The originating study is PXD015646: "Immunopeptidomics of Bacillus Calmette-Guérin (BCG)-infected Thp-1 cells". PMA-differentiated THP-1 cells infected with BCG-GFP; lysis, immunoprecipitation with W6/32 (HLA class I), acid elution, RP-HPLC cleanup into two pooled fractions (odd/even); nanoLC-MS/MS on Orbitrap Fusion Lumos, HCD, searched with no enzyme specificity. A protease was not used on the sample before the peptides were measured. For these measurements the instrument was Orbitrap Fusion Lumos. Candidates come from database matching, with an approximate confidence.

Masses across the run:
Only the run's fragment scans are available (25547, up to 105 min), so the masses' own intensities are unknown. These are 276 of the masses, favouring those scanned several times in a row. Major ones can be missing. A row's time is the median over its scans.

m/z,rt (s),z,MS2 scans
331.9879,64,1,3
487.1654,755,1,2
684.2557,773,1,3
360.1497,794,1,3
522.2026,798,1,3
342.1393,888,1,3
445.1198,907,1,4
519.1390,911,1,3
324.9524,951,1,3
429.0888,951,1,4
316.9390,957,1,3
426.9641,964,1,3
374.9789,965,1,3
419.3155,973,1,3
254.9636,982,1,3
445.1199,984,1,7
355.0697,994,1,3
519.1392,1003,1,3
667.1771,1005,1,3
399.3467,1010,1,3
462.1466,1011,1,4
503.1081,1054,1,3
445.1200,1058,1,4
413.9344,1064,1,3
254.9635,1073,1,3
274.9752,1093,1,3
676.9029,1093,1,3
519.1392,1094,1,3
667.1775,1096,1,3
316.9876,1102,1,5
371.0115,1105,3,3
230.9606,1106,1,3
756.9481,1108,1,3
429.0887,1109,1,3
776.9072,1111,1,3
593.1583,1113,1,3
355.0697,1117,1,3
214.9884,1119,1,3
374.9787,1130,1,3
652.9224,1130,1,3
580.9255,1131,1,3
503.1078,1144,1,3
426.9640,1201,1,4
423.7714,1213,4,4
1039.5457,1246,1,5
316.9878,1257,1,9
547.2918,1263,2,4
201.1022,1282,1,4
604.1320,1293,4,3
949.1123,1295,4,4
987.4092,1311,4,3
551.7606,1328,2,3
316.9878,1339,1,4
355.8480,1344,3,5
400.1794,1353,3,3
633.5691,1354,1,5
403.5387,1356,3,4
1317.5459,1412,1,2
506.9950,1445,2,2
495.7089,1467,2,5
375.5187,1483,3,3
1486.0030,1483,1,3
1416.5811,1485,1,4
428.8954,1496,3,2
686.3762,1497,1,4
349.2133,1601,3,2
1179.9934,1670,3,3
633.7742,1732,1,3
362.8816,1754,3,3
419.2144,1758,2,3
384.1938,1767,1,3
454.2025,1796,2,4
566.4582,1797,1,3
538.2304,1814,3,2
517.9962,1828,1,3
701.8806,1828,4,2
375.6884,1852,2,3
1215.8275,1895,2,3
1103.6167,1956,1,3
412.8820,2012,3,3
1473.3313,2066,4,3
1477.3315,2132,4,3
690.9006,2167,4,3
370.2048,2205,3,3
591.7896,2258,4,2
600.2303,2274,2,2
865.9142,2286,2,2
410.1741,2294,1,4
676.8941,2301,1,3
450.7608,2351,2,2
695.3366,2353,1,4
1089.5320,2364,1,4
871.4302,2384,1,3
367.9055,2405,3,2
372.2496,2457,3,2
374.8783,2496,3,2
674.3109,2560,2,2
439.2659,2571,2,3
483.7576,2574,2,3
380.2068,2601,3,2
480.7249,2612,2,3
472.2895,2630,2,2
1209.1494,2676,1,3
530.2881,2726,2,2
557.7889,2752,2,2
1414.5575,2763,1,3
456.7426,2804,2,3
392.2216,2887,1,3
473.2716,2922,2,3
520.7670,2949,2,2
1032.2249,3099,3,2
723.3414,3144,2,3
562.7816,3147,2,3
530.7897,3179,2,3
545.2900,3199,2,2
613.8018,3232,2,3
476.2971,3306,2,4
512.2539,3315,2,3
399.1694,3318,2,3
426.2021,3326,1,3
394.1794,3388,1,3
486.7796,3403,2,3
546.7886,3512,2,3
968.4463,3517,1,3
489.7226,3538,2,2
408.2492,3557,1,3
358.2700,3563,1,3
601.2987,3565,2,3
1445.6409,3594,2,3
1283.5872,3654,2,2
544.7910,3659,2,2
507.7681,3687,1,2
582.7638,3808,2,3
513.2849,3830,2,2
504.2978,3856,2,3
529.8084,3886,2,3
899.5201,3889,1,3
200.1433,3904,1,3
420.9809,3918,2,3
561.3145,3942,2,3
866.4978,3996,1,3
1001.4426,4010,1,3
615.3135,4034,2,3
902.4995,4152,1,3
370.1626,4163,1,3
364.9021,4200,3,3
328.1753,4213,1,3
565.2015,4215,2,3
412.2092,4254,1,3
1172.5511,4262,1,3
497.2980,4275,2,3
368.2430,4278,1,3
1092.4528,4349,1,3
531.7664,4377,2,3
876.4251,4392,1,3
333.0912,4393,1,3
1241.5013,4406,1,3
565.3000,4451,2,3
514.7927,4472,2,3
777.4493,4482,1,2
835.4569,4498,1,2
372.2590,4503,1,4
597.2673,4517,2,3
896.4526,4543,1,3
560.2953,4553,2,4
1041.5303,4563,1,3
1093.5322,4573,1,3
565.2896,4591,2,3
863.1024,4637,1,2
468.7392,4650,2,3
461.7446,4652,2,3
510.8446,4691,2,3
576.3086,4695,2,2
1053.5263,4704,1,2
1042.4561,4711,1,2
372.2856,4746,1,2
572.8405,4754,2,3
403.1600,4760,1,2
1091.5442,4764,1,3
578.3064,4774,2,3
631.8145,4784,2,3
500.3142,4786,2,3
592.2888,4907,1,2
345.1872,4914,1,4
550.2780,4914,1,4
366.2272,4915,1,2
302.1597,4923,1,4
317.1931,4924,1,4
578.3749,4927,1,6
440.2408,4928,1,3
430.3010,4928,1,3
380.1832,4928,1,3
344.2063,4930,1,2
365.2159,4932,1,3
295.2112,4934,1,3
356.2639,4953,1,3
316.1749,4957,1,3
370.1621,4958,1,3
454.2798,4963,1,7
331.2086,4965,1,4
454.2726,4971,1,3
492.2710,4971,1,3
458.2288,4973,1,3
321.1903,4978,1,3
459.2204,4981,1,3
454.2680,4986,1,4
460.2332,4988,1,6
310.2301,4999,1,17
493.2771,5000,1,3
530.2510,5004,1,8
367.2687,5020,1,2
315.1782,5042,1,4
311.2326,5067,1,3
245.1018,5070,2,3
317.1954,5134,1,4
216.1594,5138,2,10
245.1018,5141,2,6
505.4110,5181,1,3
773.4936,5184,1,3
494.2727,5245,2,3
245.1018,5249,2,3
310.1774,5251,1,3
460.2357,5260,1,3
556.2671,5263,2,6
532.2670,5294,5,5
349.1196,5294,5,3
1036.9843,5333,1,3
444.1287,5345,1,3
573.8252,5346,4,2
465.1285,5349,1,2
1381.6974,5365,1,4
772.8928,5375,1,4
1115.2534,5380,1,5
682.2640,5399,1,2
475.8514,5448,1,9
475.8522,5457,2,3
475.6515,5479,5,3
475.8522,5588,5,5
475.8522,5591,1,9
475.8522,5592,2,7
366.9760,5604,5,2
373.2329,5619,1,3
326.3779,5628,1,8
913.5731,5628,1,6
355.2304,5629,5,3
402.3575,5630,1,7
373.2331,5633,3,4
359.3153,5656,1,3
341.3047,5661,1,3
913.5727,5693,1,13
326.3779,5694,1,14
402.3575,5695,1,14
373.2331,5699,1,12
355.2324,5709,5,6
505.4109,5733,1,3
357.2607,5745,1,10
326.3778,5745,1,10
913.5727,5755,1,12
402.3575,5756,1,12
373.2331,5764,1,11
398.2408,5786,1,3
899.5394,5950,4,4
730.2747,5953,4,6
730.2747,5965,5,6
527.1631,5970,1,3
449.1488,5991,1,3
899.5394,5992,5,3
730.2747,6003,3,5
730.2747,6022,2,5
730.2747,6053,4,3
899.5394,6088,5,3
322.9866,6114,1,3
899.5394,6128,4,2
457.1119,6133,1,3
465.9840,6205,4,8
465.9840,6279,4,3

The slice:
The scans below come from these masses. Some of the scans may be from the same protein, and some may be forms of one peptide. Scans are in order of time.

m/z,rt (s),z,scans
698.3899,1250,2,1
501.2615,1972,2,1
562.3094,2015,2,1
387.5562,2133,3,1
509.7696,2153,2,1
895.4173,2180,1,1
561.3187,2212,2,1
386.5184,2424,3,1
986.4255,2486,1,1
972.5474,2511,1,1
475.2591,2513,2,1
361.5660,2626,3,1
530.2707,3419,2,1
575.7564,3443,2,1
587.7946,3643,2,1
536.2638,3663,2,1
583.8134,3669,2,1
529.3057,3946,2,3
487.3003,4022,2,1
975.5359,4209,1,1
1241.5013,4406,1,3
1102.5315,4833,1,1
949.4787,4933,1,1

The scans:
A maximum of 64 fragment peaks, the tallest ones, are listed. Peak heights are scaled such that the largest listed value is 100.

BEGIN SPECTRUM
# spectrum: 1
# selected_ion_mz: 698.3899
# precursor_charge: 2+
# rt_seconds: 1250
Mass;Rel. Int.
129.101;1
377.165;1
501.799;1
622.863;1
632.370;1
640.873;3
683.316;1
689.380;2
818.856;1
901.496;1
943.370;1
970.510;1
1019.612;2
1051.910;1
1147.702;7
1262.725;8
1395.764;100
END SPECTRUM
Rank 1: no reliable match

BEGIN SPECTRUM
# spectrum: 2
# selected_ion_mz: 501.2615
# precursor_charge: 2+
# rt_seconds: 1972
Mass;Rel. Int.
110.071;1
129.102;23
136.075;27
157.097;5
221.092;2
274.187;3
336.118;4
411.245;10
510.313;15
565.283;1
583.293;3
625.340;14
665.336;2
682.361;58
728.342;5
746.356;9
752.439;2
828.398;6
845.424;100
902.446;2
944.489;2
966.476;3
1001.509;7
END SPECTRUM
Rank 1: GVYGDVHRV, probability 0.99
Fragment annotation: 110.07 H immonium, 129.10 a2, 136.08 Y immonium, 157.10 b2, 221.09 internal YG, 274.19 y2, 336.12 internal YGD, 411.25 y3, 510.31 y4, 625.34 y5, 665.34 y6-NH3, 682.36 y6, 828.40 y7-NH3, 845.42 y7, 944.49 y8, 1001.51 parent

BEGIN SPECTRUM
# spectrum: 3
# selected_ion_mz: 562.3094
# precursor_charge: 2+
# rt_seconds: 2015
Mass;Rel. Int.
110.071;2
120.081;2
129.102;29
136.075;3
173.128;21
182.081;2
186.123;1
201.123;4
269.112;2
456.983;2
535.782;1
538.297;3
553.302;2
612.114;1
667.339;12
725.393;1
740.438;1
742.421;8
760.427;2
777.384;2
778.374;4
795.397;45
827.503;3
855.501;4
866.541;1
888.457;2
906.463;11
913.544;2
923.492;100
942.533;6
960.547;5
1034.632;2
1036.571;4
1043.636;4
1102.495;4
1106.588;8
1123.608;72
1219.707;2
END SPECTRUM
Rank 1: SIKQERISY, probability 0.99
Fragment annotation: 136.08 Y immonium, 173.13 a2, 182.08 y1, 201.12 b2, 269.11 y2, 538.30 y4, 553.30 parent-H2O 2+, 667.34 y5, 725.39 b6-NH3, 742.42 b6, 777.38 y6-H2O, 778.37 y6-NH3, 795.40 y6, 827.50 a7, 855.50 b7, 906.46 y7-NH3, 923.49 y7, 942.53 b8, 1036.57 y8, 1123.61 parent

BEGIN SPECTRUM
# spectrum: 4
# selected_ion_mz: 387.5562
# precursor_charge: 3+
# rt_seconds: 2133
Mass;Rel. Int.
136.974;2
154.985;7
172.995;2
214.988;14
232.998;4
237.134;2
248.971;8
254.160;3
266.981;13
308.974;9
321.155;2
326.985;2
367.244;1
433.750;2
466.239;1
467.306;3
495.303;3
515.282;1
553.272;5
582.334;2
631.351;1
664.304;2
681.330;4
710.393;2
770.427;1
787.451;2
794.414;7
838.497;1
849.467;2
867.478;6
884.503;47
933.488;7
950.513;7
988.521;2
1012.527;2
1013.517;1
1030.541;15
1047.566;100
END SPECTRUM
Rank 1: LPRIQSQRY, probability 0.99
Fragment annotation: 254.16 internal PR, 321.16 y2-NH3, 367.24 b3, 466.24 y3, 495.30 internal PRIQ, 515.28 y8-H2O 2+, 553.27 y4, 582.33 internal PRIQS, 664.30 y5-NH3, 681.33 y5, 710.39 internal PRIQSQ, 794.41 y6, 933.49 y7-NH3, 950.51 y7, 1030.54 y8-NH3, 1047.57 y8

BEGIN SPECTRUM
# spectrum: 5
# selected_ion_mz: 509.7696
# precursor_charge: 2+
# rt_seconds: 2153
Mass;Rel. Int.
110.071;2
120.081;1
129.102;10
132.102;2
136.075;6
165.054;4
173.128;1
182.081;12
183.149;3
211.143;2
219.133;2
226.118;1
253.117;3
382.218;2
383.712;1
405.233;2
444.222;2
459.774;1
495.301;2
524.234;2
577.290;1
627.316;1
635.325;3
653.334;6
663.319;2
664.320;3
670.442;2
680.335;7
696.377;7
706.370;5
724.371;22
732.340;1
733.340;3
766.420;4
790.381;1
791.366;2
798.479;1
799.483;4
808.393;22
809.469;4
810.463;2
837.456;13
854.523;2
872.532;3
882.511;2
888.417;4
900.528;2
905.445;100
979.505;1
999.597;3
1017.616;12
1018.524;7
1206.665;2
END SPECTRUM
Rank 1: LPQRPSSAY, probability 0.99
Fragment annotation: 136.08 Y immonium, 182.08 y1, 183.15 a2, 211.14 b2, 226.12 internal PQ, 253.12 y2, 382.22 internal PQR, 383.71 b7 2+, 444.22 y8-H2O 2+, 495.30 b4, 524.23 y5, 653.33 internal PQRPSS, 680.34 y6, 766.42 b7, 790.38 y7-H2O, 791.37 y7-NH3, 808.39 y7, 837.46 b8, 888.42 y8-NH3, 905.45 y8, 1018.52 parent

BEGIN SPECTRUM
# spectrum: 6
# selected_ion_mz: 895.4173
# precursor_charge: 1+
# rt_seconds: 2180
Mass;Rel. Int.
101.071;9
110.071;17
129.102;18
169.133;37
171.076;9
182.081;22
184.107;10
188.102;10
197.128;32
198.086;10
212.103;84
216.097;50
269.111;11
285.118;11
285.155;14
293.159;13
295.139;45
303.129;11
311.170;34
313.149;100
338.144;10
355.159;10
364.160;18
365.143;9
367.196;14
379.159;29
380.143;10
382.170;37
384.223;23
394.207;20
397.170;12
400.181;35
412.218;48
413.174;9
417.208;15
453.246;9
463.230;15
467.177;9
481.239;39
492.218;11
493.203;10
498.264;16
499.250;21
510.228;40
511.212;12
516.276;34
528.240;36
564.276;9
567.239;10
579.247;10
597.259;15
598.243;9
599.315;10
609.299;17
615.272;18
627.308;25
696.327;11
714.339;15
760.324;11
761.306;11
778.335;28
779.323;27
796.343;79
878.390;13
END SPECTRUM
Rank 1: VPNTSQSY, probability 0.99
Fragment annotation: 101.07 Q immonium, 169.13 a2, 182.08 y1, 197.13 b2, 269.11 y2, 285.12 internal NTS-H2O, 295.14 internal PNT-H2O, 303.13 internal NTS, 311.17 b3, 313.15 internal PNT, 379.16 y3-H2O, 384.22 a4, 394.21 b4-H2O, 397.17 y3, 400.18 internal PNTS, 412.22 b4, 467.18 y4-NH3, 481.24 b5-H2O, 499.25 b5, 528.24 internal PNTSQ, 567.24 y5-H2O, 599.32 a6, 609.30 b6-H2O, 615.27 internal PNTSQS, 627.31 b6, 696.33 b7-H2O, 714.34 b7, 778.34 y7-H2O, 779.32 y7-NH3, 796.34 y7, 878.39 parent-NH3

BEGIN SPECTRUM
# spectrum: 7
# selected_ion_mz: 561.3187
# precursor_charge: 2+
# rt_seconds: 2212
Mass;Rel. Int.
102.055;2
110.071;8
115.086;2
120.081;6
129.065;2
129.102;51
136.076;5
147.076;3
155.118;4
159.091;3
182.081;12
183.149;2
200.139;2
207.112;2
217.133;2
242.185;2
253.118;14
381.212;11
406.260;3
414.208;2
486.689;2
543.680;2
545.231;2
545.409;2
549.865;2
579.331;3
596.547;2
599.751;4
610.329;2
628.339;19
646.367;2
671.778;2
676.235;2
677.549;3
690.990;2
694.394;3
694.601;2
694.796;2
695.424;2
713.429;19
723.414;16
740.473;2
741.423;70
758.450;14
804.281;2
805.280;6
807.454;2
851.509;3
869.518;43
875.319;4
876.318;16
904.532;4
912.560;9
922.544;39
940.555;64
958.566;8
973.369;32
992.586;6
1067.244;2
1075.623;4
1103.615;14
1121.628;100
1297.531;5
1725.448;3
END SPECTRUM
Rank 1: EQRTLIKAY, probability 0.99
Fragment annotation: 102.06 a1, 136.08 Y immonium, 182.08 y1, 200.14 internal KA, 242.19 internal IK, 253.12 y2, 381.21 y3, 414.21 b3, 610.33 b5-H2O, 628.34 b5, 713.43 a6, 723.41 b6-H2O, 741.42 b6, 851.51 b7-H2O, 869.52 b7, 912.56 a8, 922.54 b8-H2O, 940.56 b8, 992.59 y8, 1121.63 parent

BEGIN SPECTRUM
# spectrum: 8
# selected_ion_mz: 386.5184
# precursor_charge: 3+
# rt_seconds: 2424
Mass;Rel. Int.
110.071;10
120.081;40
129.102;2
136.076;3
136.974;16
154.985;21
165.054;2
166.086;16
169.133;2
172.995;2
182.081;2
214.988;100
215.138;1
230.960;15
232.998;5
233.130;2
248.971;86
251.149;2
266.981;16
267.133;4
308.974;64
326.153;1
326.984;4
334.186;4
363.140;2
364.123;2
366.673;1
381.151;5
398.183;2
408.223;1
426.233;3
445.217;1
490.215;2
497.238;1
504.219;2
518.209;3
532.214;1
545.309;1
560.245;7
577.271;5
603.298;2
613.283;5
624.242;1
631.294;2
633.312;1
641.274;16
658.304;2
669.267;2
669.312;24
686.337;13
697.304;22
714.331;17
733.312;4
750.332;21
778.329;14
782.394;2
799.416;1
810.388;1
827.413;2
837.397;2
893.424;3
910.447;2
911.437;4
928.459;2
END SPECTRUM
Rank 1: M(ox)LHQDHITF, probability 0.98
Fragment annotation: 110.07 H immonium, 120.08 F immonium, 166.09 y1, 233.13 a2, 267.13 y2, 334.19 b3-CH4SO, 381.15 b6-NH3 2+, 398.18 b3, 497.24 y8-NH3 2+, 577.27 b5-CH4SO, 624.24 b5-NH3, 641.27 b5, 714.33 b6-CH4SO, 750.33 a6, 778.33 b6, 827.41 b7-CH4SO, 928.46 b8-CH4SO

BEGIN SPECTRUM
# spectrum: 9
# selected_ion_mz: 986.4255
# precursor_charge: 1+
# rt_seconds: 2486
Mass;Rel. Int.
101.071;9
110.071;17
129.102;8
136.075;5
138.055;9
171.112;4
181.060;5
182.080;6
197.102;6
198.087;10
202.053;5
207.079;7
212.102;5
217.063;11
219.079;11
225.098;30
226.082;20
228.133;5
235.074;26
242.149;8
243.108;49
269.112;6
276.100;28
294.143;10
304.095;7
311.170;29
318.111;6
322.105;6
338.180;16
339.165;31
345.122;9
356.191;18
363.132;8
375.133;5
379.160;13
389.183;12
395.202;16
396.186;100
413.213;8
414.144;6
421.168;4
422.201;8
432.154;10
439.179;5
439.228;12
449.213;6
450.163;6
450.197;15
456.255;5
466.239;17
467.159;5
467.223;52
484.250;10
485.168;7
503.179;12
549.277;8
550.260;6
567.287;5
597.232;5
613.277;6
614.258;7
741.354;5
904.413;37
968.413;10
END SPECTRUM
Rank 1: QNIGAM(ox)SSY, probability 0.99
Fragment annotation: 101.07 a1, 136.08 Y immonium, 182.08 y1, 242.15 internal IGA, 243.11 b2, 269.11 y2, 276.10 internal GAM(ox), 304.10 internal M(ox)SS-H2O, 322.11 internal M(ox)SS, 356.19 b3, 363.13 internal GAM(ox)S, 389.18 internal IGAM(ox), 395.20 b4-H2O, 396.19 b4-NH3, 413.21 b4, 439.18 y4-CH4SO, 456.26 a5, 466.24 b5-H2O, 467.22 b5-NH3, 484.25 b5, 485.17 y4-H2O, 503.18 y4, 567.29 b6-CH4SO, 613.28 b6-H2O, 614.26 b6-NH3, 741.35 b8-CH4SO, 968.41 parent-H2O

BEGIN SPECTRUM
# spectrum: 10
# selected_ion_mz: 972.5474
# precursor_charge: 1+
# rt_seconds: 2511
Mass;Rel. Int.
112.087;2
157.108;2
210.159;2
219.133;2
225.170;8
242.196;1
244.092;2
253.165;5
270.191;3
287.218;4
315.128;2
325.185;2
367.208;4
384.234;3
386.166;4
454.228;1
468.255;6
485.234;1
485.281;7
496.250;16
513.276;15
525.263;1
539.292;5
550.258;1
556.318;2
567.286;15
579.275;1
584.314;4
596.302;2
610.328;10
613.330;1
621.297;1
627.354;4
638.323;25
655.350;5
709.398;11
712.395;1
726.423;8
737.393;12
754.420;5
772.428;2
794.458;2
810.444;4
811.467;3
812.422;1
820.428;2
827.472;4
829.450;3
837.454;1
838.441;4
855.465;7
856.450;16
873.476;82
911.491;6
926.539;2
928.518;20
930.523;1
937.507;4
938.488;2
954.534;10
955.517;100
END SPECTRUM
Rank 1: RLNEAAVTV, probability 0.99
Fragment annotation: 112.09 R-NH3 immonium, 219.13 y2, 242.20 a2, 244.09 internal NE, 270.19 b2, 315.13 internal NEA, 384.23 b3, 386.17 internal NEAA, 485.28 a4, 496.25 b4-NH3, 513.28 b4, 556.32 a5, 567.29 b5-NH3, 584.31 b5, 627.35 a6, 638.32 b6-NH3, 655.35 b6, 726.42 a7, 737.39 b7-NH3, 754.42 b7, 827.47 a8, 837.45 b8-H2O, 838.44 b8-NH3, 855.47 b8, 954.53 parent-H2O, 955.52 parent-NH3

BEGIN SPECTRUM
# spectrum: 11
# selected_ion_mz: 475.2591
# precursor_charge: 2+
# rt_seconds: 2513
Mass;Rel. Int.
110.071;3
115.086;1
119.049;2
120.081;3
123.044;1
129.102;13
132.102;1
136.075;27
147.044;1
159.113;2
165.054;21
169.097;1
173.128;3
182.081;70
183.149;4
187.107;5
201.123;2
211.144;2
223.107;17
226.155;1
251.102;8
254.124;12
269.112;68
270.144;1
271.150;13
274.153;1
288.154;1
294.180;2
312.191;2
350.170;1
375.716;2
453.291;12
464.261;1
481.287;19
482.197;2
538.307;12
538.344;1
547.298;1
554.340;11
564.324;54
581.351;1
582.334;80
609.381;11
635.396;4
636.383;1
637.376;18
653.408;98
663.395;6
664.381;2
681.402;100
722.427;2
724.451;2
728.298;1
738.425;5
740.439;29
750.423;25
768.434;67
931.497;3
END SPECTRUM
Rank 1: NRPITVSY, probability 0.95
Fragment annotation: 136.08 Y immonium, 159.11 internal VS-CO, 169.10 internal VS-H2O, 173.13 internal TV-CO, 182.08 y1, 183.15 internal PI-CO, 187.11 internal VS, 201.12 internal TV, 211.14 internal PI, 251.10 y2-H2O, 254.12 b2-NH3, 269.11 y2, 270.14 internal TVS-H2O, 271.15 b2, 288.15 internal TVS, 294.18 internal PIT-H2O, 312.19 internal PIT, 350.17 y3-H2O, 375.72 b7-H2O 2+, 453.29 a4, 464.26 b4-NH3, 481.29 b4, 554.34 a5, 564.32 b5-H2O, 582.33 b5, 653.41 a6, 663.40 b6-H2O, 664.38 b6-NH3, 681.40 b6, 740.44 a7, 750.42 b7-H2O, 768.43 b7

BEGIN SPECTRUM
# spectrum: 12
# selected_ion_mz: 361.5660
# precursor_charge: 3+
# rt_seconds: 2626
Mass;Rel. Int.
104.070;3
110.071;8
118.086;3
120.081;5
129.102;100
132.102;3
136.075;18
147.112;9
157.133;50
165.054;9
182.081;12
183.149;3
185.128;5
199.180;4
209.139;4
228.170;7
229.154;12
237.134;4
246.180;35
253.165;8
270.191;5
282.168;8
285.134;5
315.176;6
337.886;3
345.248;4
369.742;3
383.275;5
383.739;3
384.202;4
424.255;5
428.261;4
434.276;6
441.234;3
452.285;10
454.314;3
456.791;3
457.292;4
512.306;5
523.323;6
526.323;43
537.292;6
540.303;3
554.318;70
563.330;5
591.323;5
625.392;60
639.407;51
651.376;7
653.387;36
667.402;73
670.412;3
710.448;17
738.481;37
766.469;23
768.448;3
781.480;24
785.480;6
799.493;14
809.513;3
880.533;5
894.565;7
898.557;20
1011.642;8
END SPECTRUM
Rank 1: ALIRFHVKV, probability 0.99
Fragment annotation: 110.07 H immonium, 118.09 y1, 120.08 F immonium, 157.13 a2, 185.13 b2, 228.17 y2-H2O, 229.15 y2-NH3, 246.18 y2, 337.89 y8 3+, 345.25 y3, 454.31 b4, 768.45 y6-NH3, 785.48 y6, 898.56 y7, 1011.64 y8

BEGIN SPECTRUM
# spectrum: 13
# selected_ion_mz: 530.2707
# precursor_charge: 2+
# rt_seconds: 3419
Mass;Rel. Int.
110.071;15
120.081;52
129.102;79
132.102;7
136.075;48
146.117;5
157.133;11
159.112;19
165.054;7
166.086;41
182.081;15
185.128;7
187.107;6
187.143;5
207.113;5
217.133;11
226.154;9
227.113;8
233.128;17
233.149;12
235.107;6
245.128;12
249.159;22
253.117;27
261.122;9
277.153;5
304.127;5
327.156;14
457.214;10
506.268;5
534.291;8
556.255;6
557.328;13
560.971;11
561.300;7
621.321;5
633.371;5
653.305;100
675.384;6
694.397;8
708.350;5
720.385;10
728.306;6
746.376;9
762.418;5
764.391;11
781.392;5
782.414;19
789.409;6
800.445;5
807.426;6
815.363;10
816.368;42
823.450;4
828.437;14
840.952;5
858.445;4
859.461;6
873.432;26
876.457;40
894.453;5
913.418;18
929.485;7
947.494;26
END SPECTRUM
Rank 1: SVKLEYSSF, probability 0.90
Fragment annotation: 120.08 F immonium, 136.08 Y immonium, 159.11 a2, 166.09 y1, 187.11 b2, 235.11 y2-H2O, 253.12 y2, 534.29 internal KLEY, 557.33 b5, 720.39 b6, 789.41 b7-H2O, 807.43 b7, 873.43 y7, 894.45 b8

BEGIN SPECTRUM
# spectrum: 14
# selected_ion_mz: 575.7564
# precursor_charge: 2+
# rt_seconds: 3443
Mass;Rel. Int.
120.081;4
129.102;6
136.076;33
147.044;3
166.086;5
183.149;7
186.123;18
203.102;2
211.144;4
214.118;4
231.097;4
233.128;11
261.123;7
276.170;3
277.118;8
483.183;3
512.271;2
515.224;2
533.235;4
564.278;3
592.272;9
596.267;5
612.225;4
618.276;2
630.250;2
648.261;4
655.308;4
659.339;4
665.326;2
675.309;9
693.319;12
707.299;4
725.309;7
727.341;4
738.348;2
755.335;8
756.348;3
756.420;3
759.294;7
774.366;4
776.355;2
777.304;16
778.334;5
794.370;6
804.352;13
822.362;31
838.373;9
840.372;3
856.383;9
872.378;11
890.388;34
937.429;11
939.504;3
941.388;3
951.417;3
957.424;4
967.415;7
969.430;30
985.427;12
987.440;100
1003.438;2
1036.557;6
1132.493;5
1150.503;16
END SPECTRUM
Rank 1: YPLEDHTEF, probability 0.99
Fragment annotation: 120.08 F immonium, 136.08 Y immonium, 166.09 y1, 183.15 internal PL-CO, 203.10 internal TE-CO, 211.14 internal PL, 231.10 internal TE, 233.13 a2, 261.12 b2, 277.12 y2-H2O, 483.18 internal EDHT, 515.22 y4-H2O, 533.24 y4, 592.27 internal PLEDH, 618.28 b5, 630.25 y5-H2O, 648.26 y5, 693.32 internal PLEDHT, 727.34 a6, 755.34 b6, 759.29 y6-H2O, 777.30 y6, 838.37 b7-H2O, 856.38 b7, 872.38 y7-H2O, 890.39 y7, 957.42 a8, 967.42 b8-H2O, 969.43 y8-H2O, 985.43 b8, 987.44 y8, 1150.50 parent
Apparently also in the isolation window: NVYDFKTTY [z=2] - 214.12 b2, 512.27 y4, 659.34 y5, 774.37 y6, 937.43 y7

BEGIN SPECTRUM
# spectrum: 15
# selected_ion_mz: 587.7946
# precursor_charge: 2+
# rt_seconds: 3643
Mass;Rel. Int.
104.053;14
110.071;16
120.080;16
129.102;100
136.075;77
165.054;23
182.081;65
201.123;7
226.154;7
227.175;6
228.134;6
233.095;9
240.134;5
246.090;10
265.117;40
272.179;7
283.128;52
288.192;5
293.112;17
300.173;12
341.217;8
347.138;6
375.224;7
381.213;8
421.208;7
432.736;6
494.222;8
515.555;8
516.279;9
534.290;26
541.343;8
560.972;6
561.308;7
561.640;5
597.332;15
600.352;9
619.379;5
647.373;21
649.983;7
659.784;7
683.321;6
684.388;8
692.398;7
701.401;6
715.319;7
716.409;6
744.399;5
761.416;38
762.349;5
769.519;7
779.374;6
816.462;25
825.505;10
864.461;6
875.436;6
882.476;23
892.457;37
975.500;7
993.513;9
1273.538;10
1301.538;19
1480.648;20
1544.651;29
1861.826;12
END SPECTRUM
Rank 1: YEKLINMTY, probability 0.99
Fragment annotation: 104.05 M immonium, 136.08 Y immonium, 182.08 y1, 227.18 internal LI, 228.13 internal IN, 233.10 internal MT, 246.09 internal NM, 265.12 a2, 283.13 y2, 293.11 b2, 341.22 internal LIN, 347.14 internal NMT, 381.21 b6 2+, 421.21 b3, 432.74 y7-H2O 2+, 516.28 b4-H2O, 534.29 b4, 619.38 a5, 647.37 b5, 761.42 b6, 864.46 y7-H2O, 875.44 b7-NH3, 882.48 y7, 892.46 b7, 975.50 b8-H2O, 993.51 b8

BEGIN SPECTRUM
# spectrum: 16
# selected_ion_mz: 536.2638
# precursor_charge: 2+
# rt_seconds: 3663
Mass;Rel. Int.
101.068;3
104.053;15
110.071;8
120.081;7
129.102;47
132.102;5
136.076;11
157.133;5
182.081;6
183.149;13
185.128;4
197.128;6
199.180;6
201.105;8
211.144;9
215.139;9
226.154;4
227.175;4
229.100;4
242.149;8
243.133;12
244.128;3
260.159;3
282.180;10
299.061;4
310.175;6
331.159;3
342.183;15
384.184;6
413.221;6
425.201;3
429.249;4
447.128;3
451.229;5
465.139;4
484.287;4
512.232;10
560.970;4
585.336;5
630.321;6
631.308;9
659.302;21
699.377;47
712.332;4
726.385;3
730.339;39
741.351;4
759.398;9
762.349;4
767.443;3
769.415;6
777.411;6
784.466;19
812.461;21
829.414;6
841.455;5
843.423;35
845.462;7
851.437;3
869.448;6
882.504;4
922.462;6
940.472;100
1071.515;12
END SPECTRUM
Rank 1: MPLAFSDKY, probability 0.99
Fragment annotation: 104.05 M immonium, 120.08 F immonium, 136.08 Y immonium, 157.13 internal LA-CO, 182.08 y1, 183.15 internal PL-CO, 185.13 internal LA, 201.11 a2, 211.14 internal PL, 229.10 b2, 244.13 internal DK, 282.18 internal PLA, 310.18 y2, 331.16 internal SDK, 342.18 b3, 413.22 b4, 425.20 y3, 429.25 internal PLAF, 512.23 y4, 631.31 internal PLAFSD, 659.30 y5, 712.33 y6-H2O, 730.34 y6, 762.35 b7, 843.42 y7, 922.46 y8-H2O, 940.47 y8, 1071.52 parent

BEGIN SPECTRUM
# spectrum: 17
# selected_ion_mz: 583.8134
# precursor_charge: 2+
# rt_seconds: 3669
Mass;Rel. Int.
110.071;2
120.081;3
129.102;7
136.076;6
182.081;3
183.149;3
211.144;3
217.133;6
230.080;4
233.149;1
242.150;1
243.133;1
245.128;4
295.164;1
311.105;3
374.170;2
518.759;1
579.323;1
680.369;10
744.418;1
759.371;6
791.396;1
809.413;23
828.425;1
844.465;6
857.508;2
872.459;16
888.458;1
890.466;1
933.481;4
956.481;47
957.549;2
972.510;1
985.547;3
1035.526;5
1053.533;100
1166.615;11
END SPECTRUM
Rank 1: IPFETRQLY, probability 0.99
Fragment annotation: 120.08 F immonium, 136.08 Y immonium, 182.08 y1, 183.15 a2, 211.14 b2, 217.13 internal PF-CO, 242.15 internal QL, 245.13 internal PF, 295.16 y2, 374.17 internal PFE, 518.76 y8-NH3 2+, 579.32 y4, 680.37 y5, 759.37 internal PFETRQ, 791.40 y6-H2O, 809.41 y6, 844.47 a7, 872.46 b7, 956.48 y7, 957.55 a8, 985.55 b8, 1035.53 y8-H2O, 1053.53 y8, 1166.62 parent

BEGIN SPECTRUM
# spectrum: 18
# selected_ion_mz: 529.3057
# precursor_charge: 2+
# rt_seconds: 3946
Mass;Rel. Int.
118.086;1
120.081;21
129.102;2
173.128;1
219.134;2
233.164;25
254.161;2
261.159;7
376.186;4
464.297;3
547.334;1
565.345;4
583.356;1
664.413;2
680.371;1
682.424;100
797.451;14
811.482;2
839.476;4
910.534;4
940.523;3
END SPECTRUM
Rank 1: FLDPRPLTV, probability 0.99
Fragment annotation: 118.09 y1, 120.08 F immonium, 219.13 y2, 233.16 a2, 254.16 internal PR, 261.16 b2, 376.19 b3, 464.30 internal PRPL, 565.35 internal PRPLT, 664.41 y6-H2O, 682.42 y6, 797.45 y7, 811.48 a7, 839.48 b7, 910.53 y8, 940.52 b8

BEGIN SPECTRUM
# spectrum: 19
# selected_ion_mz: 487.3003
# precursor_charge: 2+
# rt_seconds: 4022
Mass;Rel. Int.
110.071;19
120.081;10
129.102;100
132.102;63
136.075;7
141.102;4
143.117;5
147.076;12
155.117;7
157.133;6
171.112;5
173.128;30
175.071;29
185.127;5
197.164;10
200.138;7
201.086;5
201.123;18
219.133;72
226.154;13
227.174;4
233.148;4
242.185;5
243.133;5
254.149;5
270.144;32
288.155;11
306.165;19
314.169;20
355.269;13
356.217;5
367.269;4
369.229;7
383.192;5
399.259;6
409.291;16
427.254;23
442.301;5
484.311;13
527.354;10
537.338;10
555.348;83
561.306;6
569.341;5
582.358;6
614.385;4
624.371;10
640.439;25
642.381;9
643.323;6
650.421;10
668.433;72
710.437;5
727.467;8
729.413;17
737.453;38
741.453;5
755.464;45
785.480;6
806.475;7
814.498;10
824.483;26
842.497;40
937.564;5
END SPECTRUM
Rank 1: KLLEAISSL, probability 0.99
Fragment annotation: 132.10 y1, 147.08 internal SS-CO, 157.13 internal AI-CO, 175.07 internal SS, 185.13 internal AI, 201.09 internal EA, 201.12 y2-H2O, 219.13 y2, 227.17 internal LL, 242.19 b2, 243.13 internal LE, 288.16 y3-H2O, 306.17 y3, 314.17 internal LEA, 355.27 b3, 356.22 internal LLE, 369.23 b7-H2O 2+, 427.25 internal LLEA, 484.31 b4, 527.35 a5, 537.34 b5-H2O, 555.35 b5, 640.44 a6, 650.42 b6-H2O, 668.43 b6, 727.47 a7, 737.45 b7-H2O, 755.46 b7, 814.50 a8, 824.48 b8-H2O, 842.50 b8

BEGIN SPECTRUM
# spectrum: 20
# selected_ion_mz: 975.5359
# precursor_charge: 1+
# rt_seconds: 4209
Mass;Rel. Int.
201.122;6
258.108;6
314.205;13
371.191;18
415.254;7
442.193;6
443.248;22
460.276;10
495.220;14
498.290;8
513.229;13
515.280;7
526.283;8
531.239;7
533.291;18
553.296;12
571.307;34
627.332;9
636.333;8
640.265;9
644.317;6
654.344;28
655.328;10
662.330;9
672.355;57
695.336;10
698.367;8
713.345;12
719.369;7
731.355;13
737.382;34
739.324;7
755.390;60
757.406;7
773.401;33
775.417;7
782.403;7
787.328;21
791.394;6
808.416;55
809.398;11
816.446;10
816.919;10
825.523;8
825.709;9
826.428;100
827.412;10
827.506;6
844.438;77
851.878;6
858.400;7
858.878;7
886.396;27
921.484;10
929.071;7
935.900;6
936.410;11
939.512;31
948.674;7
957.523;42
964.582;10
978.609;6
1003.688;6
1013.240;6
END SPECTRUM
Rank 1: SLIEQTTAL, probability 0.99
Fragment annotation: 201.12 b2, 258.11 internal EQ, 314.21 b3, 371.19 internal IEQ, 415.25 a4, 443.25 b4, 515.28 y5-H2O, 533.29 y5, 553.30 b5-H2O, 571.31 b5, 644.32 y6-H2O, 654.34 b6-H2O, 655.33 b6-NH3, 662.33 y6, 672.36 b6, 755.39 b7-H2O, 757.41 y7-H2O, 773.40 b7, 775.42 y7, 816.45 a8, 826.43 b8-H2O, 827.41 b8-NH3, 844.44 b8, 957.52 parent-H2O

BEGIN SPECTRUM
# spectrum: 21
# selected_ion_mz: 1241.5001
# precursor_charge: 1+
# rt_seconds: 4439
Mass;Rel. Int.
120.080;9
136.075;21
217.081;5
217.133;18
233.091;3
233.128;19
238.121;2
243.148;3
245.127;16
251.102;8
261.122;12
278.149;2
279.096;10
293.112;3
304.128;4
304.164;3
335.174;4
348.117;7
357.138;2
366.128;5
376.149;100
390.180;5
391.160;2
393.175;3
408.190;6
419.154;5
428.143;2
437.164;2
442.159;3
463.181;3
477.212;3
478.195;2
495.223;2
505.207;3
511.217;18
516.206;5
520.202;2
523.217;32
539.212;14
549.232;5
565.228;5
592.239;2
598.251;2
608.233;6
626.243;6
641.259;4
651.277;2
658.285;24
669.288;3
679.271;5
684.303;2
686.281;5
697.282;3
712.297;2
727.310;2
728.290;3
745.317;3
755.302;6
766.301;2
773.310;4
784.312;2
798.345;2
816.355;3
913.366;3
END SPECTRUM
Rank 1: FPYDYSASEY, probability 0.99
Fragment annotation: 120.08 F immonium, 136.08 Y immonium, 217.13 a2, 245.13 b2, 293.11 y2-H2O, 348.12 internal DYS-H2O, 366.13 internal DYS, 376.15 internal PYD, 408.19 b3, 437.16 internal DYSA, 442.16 internal YDY, 495.22 a4, 523.22 b4, 539.21 internal PYDY, 626.24 internal PYDYS, 658.29 a5, 686.28 b5, 697.28 internal PYDYSA, 745.32 a6, 755.30 b6-H2O, 773.31 b6, 913.37 b8-H2O

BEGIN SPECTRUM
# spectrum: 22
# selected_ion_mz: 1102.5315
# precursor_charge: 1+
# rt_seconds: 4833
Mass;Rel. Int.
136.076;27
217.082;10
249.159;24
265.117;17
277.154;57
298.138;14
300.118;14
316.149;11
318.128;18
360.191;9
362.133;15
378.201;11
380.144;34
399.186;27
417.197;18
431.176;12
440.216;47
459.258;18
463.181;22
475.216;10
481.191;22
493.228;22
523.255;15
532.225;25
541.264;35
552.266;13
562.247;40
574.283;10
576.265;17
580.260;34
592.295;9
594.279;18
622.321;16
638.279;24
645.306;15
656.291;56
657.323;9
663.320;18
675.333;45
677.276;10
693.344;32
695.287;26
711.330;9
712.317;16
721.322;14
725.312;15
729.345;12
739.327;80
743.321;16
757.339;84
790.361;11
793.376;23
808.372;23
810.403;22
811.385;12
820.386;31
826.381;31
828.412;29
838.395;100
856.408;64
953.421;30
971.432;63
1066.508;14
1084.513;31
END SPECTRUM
Rank 1: YLYTDTVDL, probability 0.99
Fragment annotation: 136.08 Y immonium, 217.08 internal TD, 249.16 a2, 265.12 internal YT, 277.15 b2, 298.14 internal DTV-H2O, 300.12 internal TDT-H2O, 316.15 internal DTV, 318.13 internal TDT, 360.19 internal LYT-H2O, 362.13 internal YTD-H2O, 378.20 internal LYT, 380.14 internal YTD, 417.20 internal TDTV, 431.18 internal DTVD, 440.22 b3, 481.19 internal YTDT, 493.23 internal LYTD, 523.26 b4-H2O, 541.26 b4, 638.28 b5-H2O, 645.31 y6-H2O, 656.29 b5, 663.32 y6, 729.35 a6, 739.33 b6-H2O, 757.34 b6, 808.37 y7-H2O, 826.38 y7, 828.41 a7, 838.40 b7-H2O, 856.41 b7, 953.42 b8-H2O, 971.43 b8, 1084.51 parent-H2O

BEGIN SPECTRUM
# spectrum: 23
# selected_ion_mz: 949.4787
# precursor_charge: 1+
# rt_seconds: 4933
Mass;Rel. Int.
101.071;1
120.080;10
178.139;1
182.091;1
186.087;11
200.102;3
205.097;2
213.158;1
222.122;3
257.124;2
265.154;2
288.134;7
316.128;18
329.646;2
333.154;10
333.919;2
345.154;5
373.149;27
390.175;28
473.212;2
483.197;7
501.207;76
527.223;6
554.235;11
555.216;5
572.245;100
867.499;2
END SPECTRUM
Rank 1: (pyro)-QGFGQALVF, probability 0.99
Fragment annotation: 101.07 Q immonium, 120.08 F immonium, 186.09 internal GQ, 200.10 internal QA, 205.10 internal GF, 213.16 internal LV, 257.12 internal GQA, 265.15 y2, 288.13 a3, 316.13 b3, 333.15 internal FGQ, 345.15 a4, 373.15 b4, 390.18 internal GFGQ, 473.21 a5, 483.20 b5-H2O, 501.21 b5, 554.24 b6-H2O, 555.22 b6-NH3, 572.25 b6

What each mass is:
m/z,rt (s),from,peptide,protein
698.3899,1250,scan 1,unlabelled,-
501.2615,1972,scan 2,GVYGDVHRV,PTBP3
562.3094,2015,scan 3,SIKQERISY,ETV6
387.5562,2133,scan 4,LPRIQSQRY,DYNC1H1
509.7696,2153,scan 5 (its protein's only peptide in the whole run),LPQRPSSAY,TANC2 (rests on one peptide)
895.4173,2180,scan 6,VPNTSQSY,ABRAXAS2
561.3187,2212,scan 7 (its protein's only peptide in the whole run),EQRTLIKAY,P2RX4 (rests on one peptide)
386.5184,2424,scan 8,M(ox)LHQDHITF,DYNC1H1
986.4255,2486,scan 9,QNIGAM(ox)SSY,SLC38A6 (or a close relative)
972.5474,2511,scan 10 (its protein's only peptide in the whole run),RLNEAAVTV,CCNDBP1 (rests on one peptide)
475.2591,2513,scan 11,NRPITVSY,SF3B4
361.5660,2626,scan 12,ALIRFHVKV,FAM120A
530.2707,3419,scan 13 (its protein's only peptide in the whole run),SVKLEYSSF,KIF15 (rests on one peptide)
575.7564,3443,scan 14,YPLEDHTEF,MADD
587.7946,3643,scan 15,YEKLINMTY,MADD
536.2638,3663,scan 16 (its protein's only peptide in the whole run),MPLAFSDKY,DCTN4 (rests on one peptide)
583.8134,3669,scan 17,IPFETRQLY,HECTD1
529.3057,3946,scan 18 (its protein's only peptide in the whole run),FLDPRPLTV,CYP1B1 (rests on one peptide)
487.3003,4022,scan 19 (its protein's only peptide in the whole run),KLLEAISSL,UTP14A (rests on one peptide)
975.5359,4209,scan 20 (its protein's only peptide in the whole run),SLIEQTTAL,FGFR1OP2 (rests on one peptide)
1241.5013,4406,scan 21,FPYDYSASEY,SCD
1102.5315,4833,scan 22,YLYTDTVDL,RCBTB1
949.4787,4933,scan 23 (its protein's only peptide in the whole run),(pyro)-QGFGQALVF,UBAP2 (rests on one peptide)

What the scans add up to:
- Scans 4 and 8: 2 peptides of Cytoplasmic dynein 1 heavy chain 1 (DYNC1H1, Q14204, Homo sapiens). These scans cover residues 996-1004 and 3875-3883 of its 4646 residues.
- Scans 14 and 15: 2 peptides of MAP kinase-activating death domain protein (MADD, Q8WXG6, Homo sapiens). These scans cover residues 38-46 and 1480-1488 of its 1647 residues.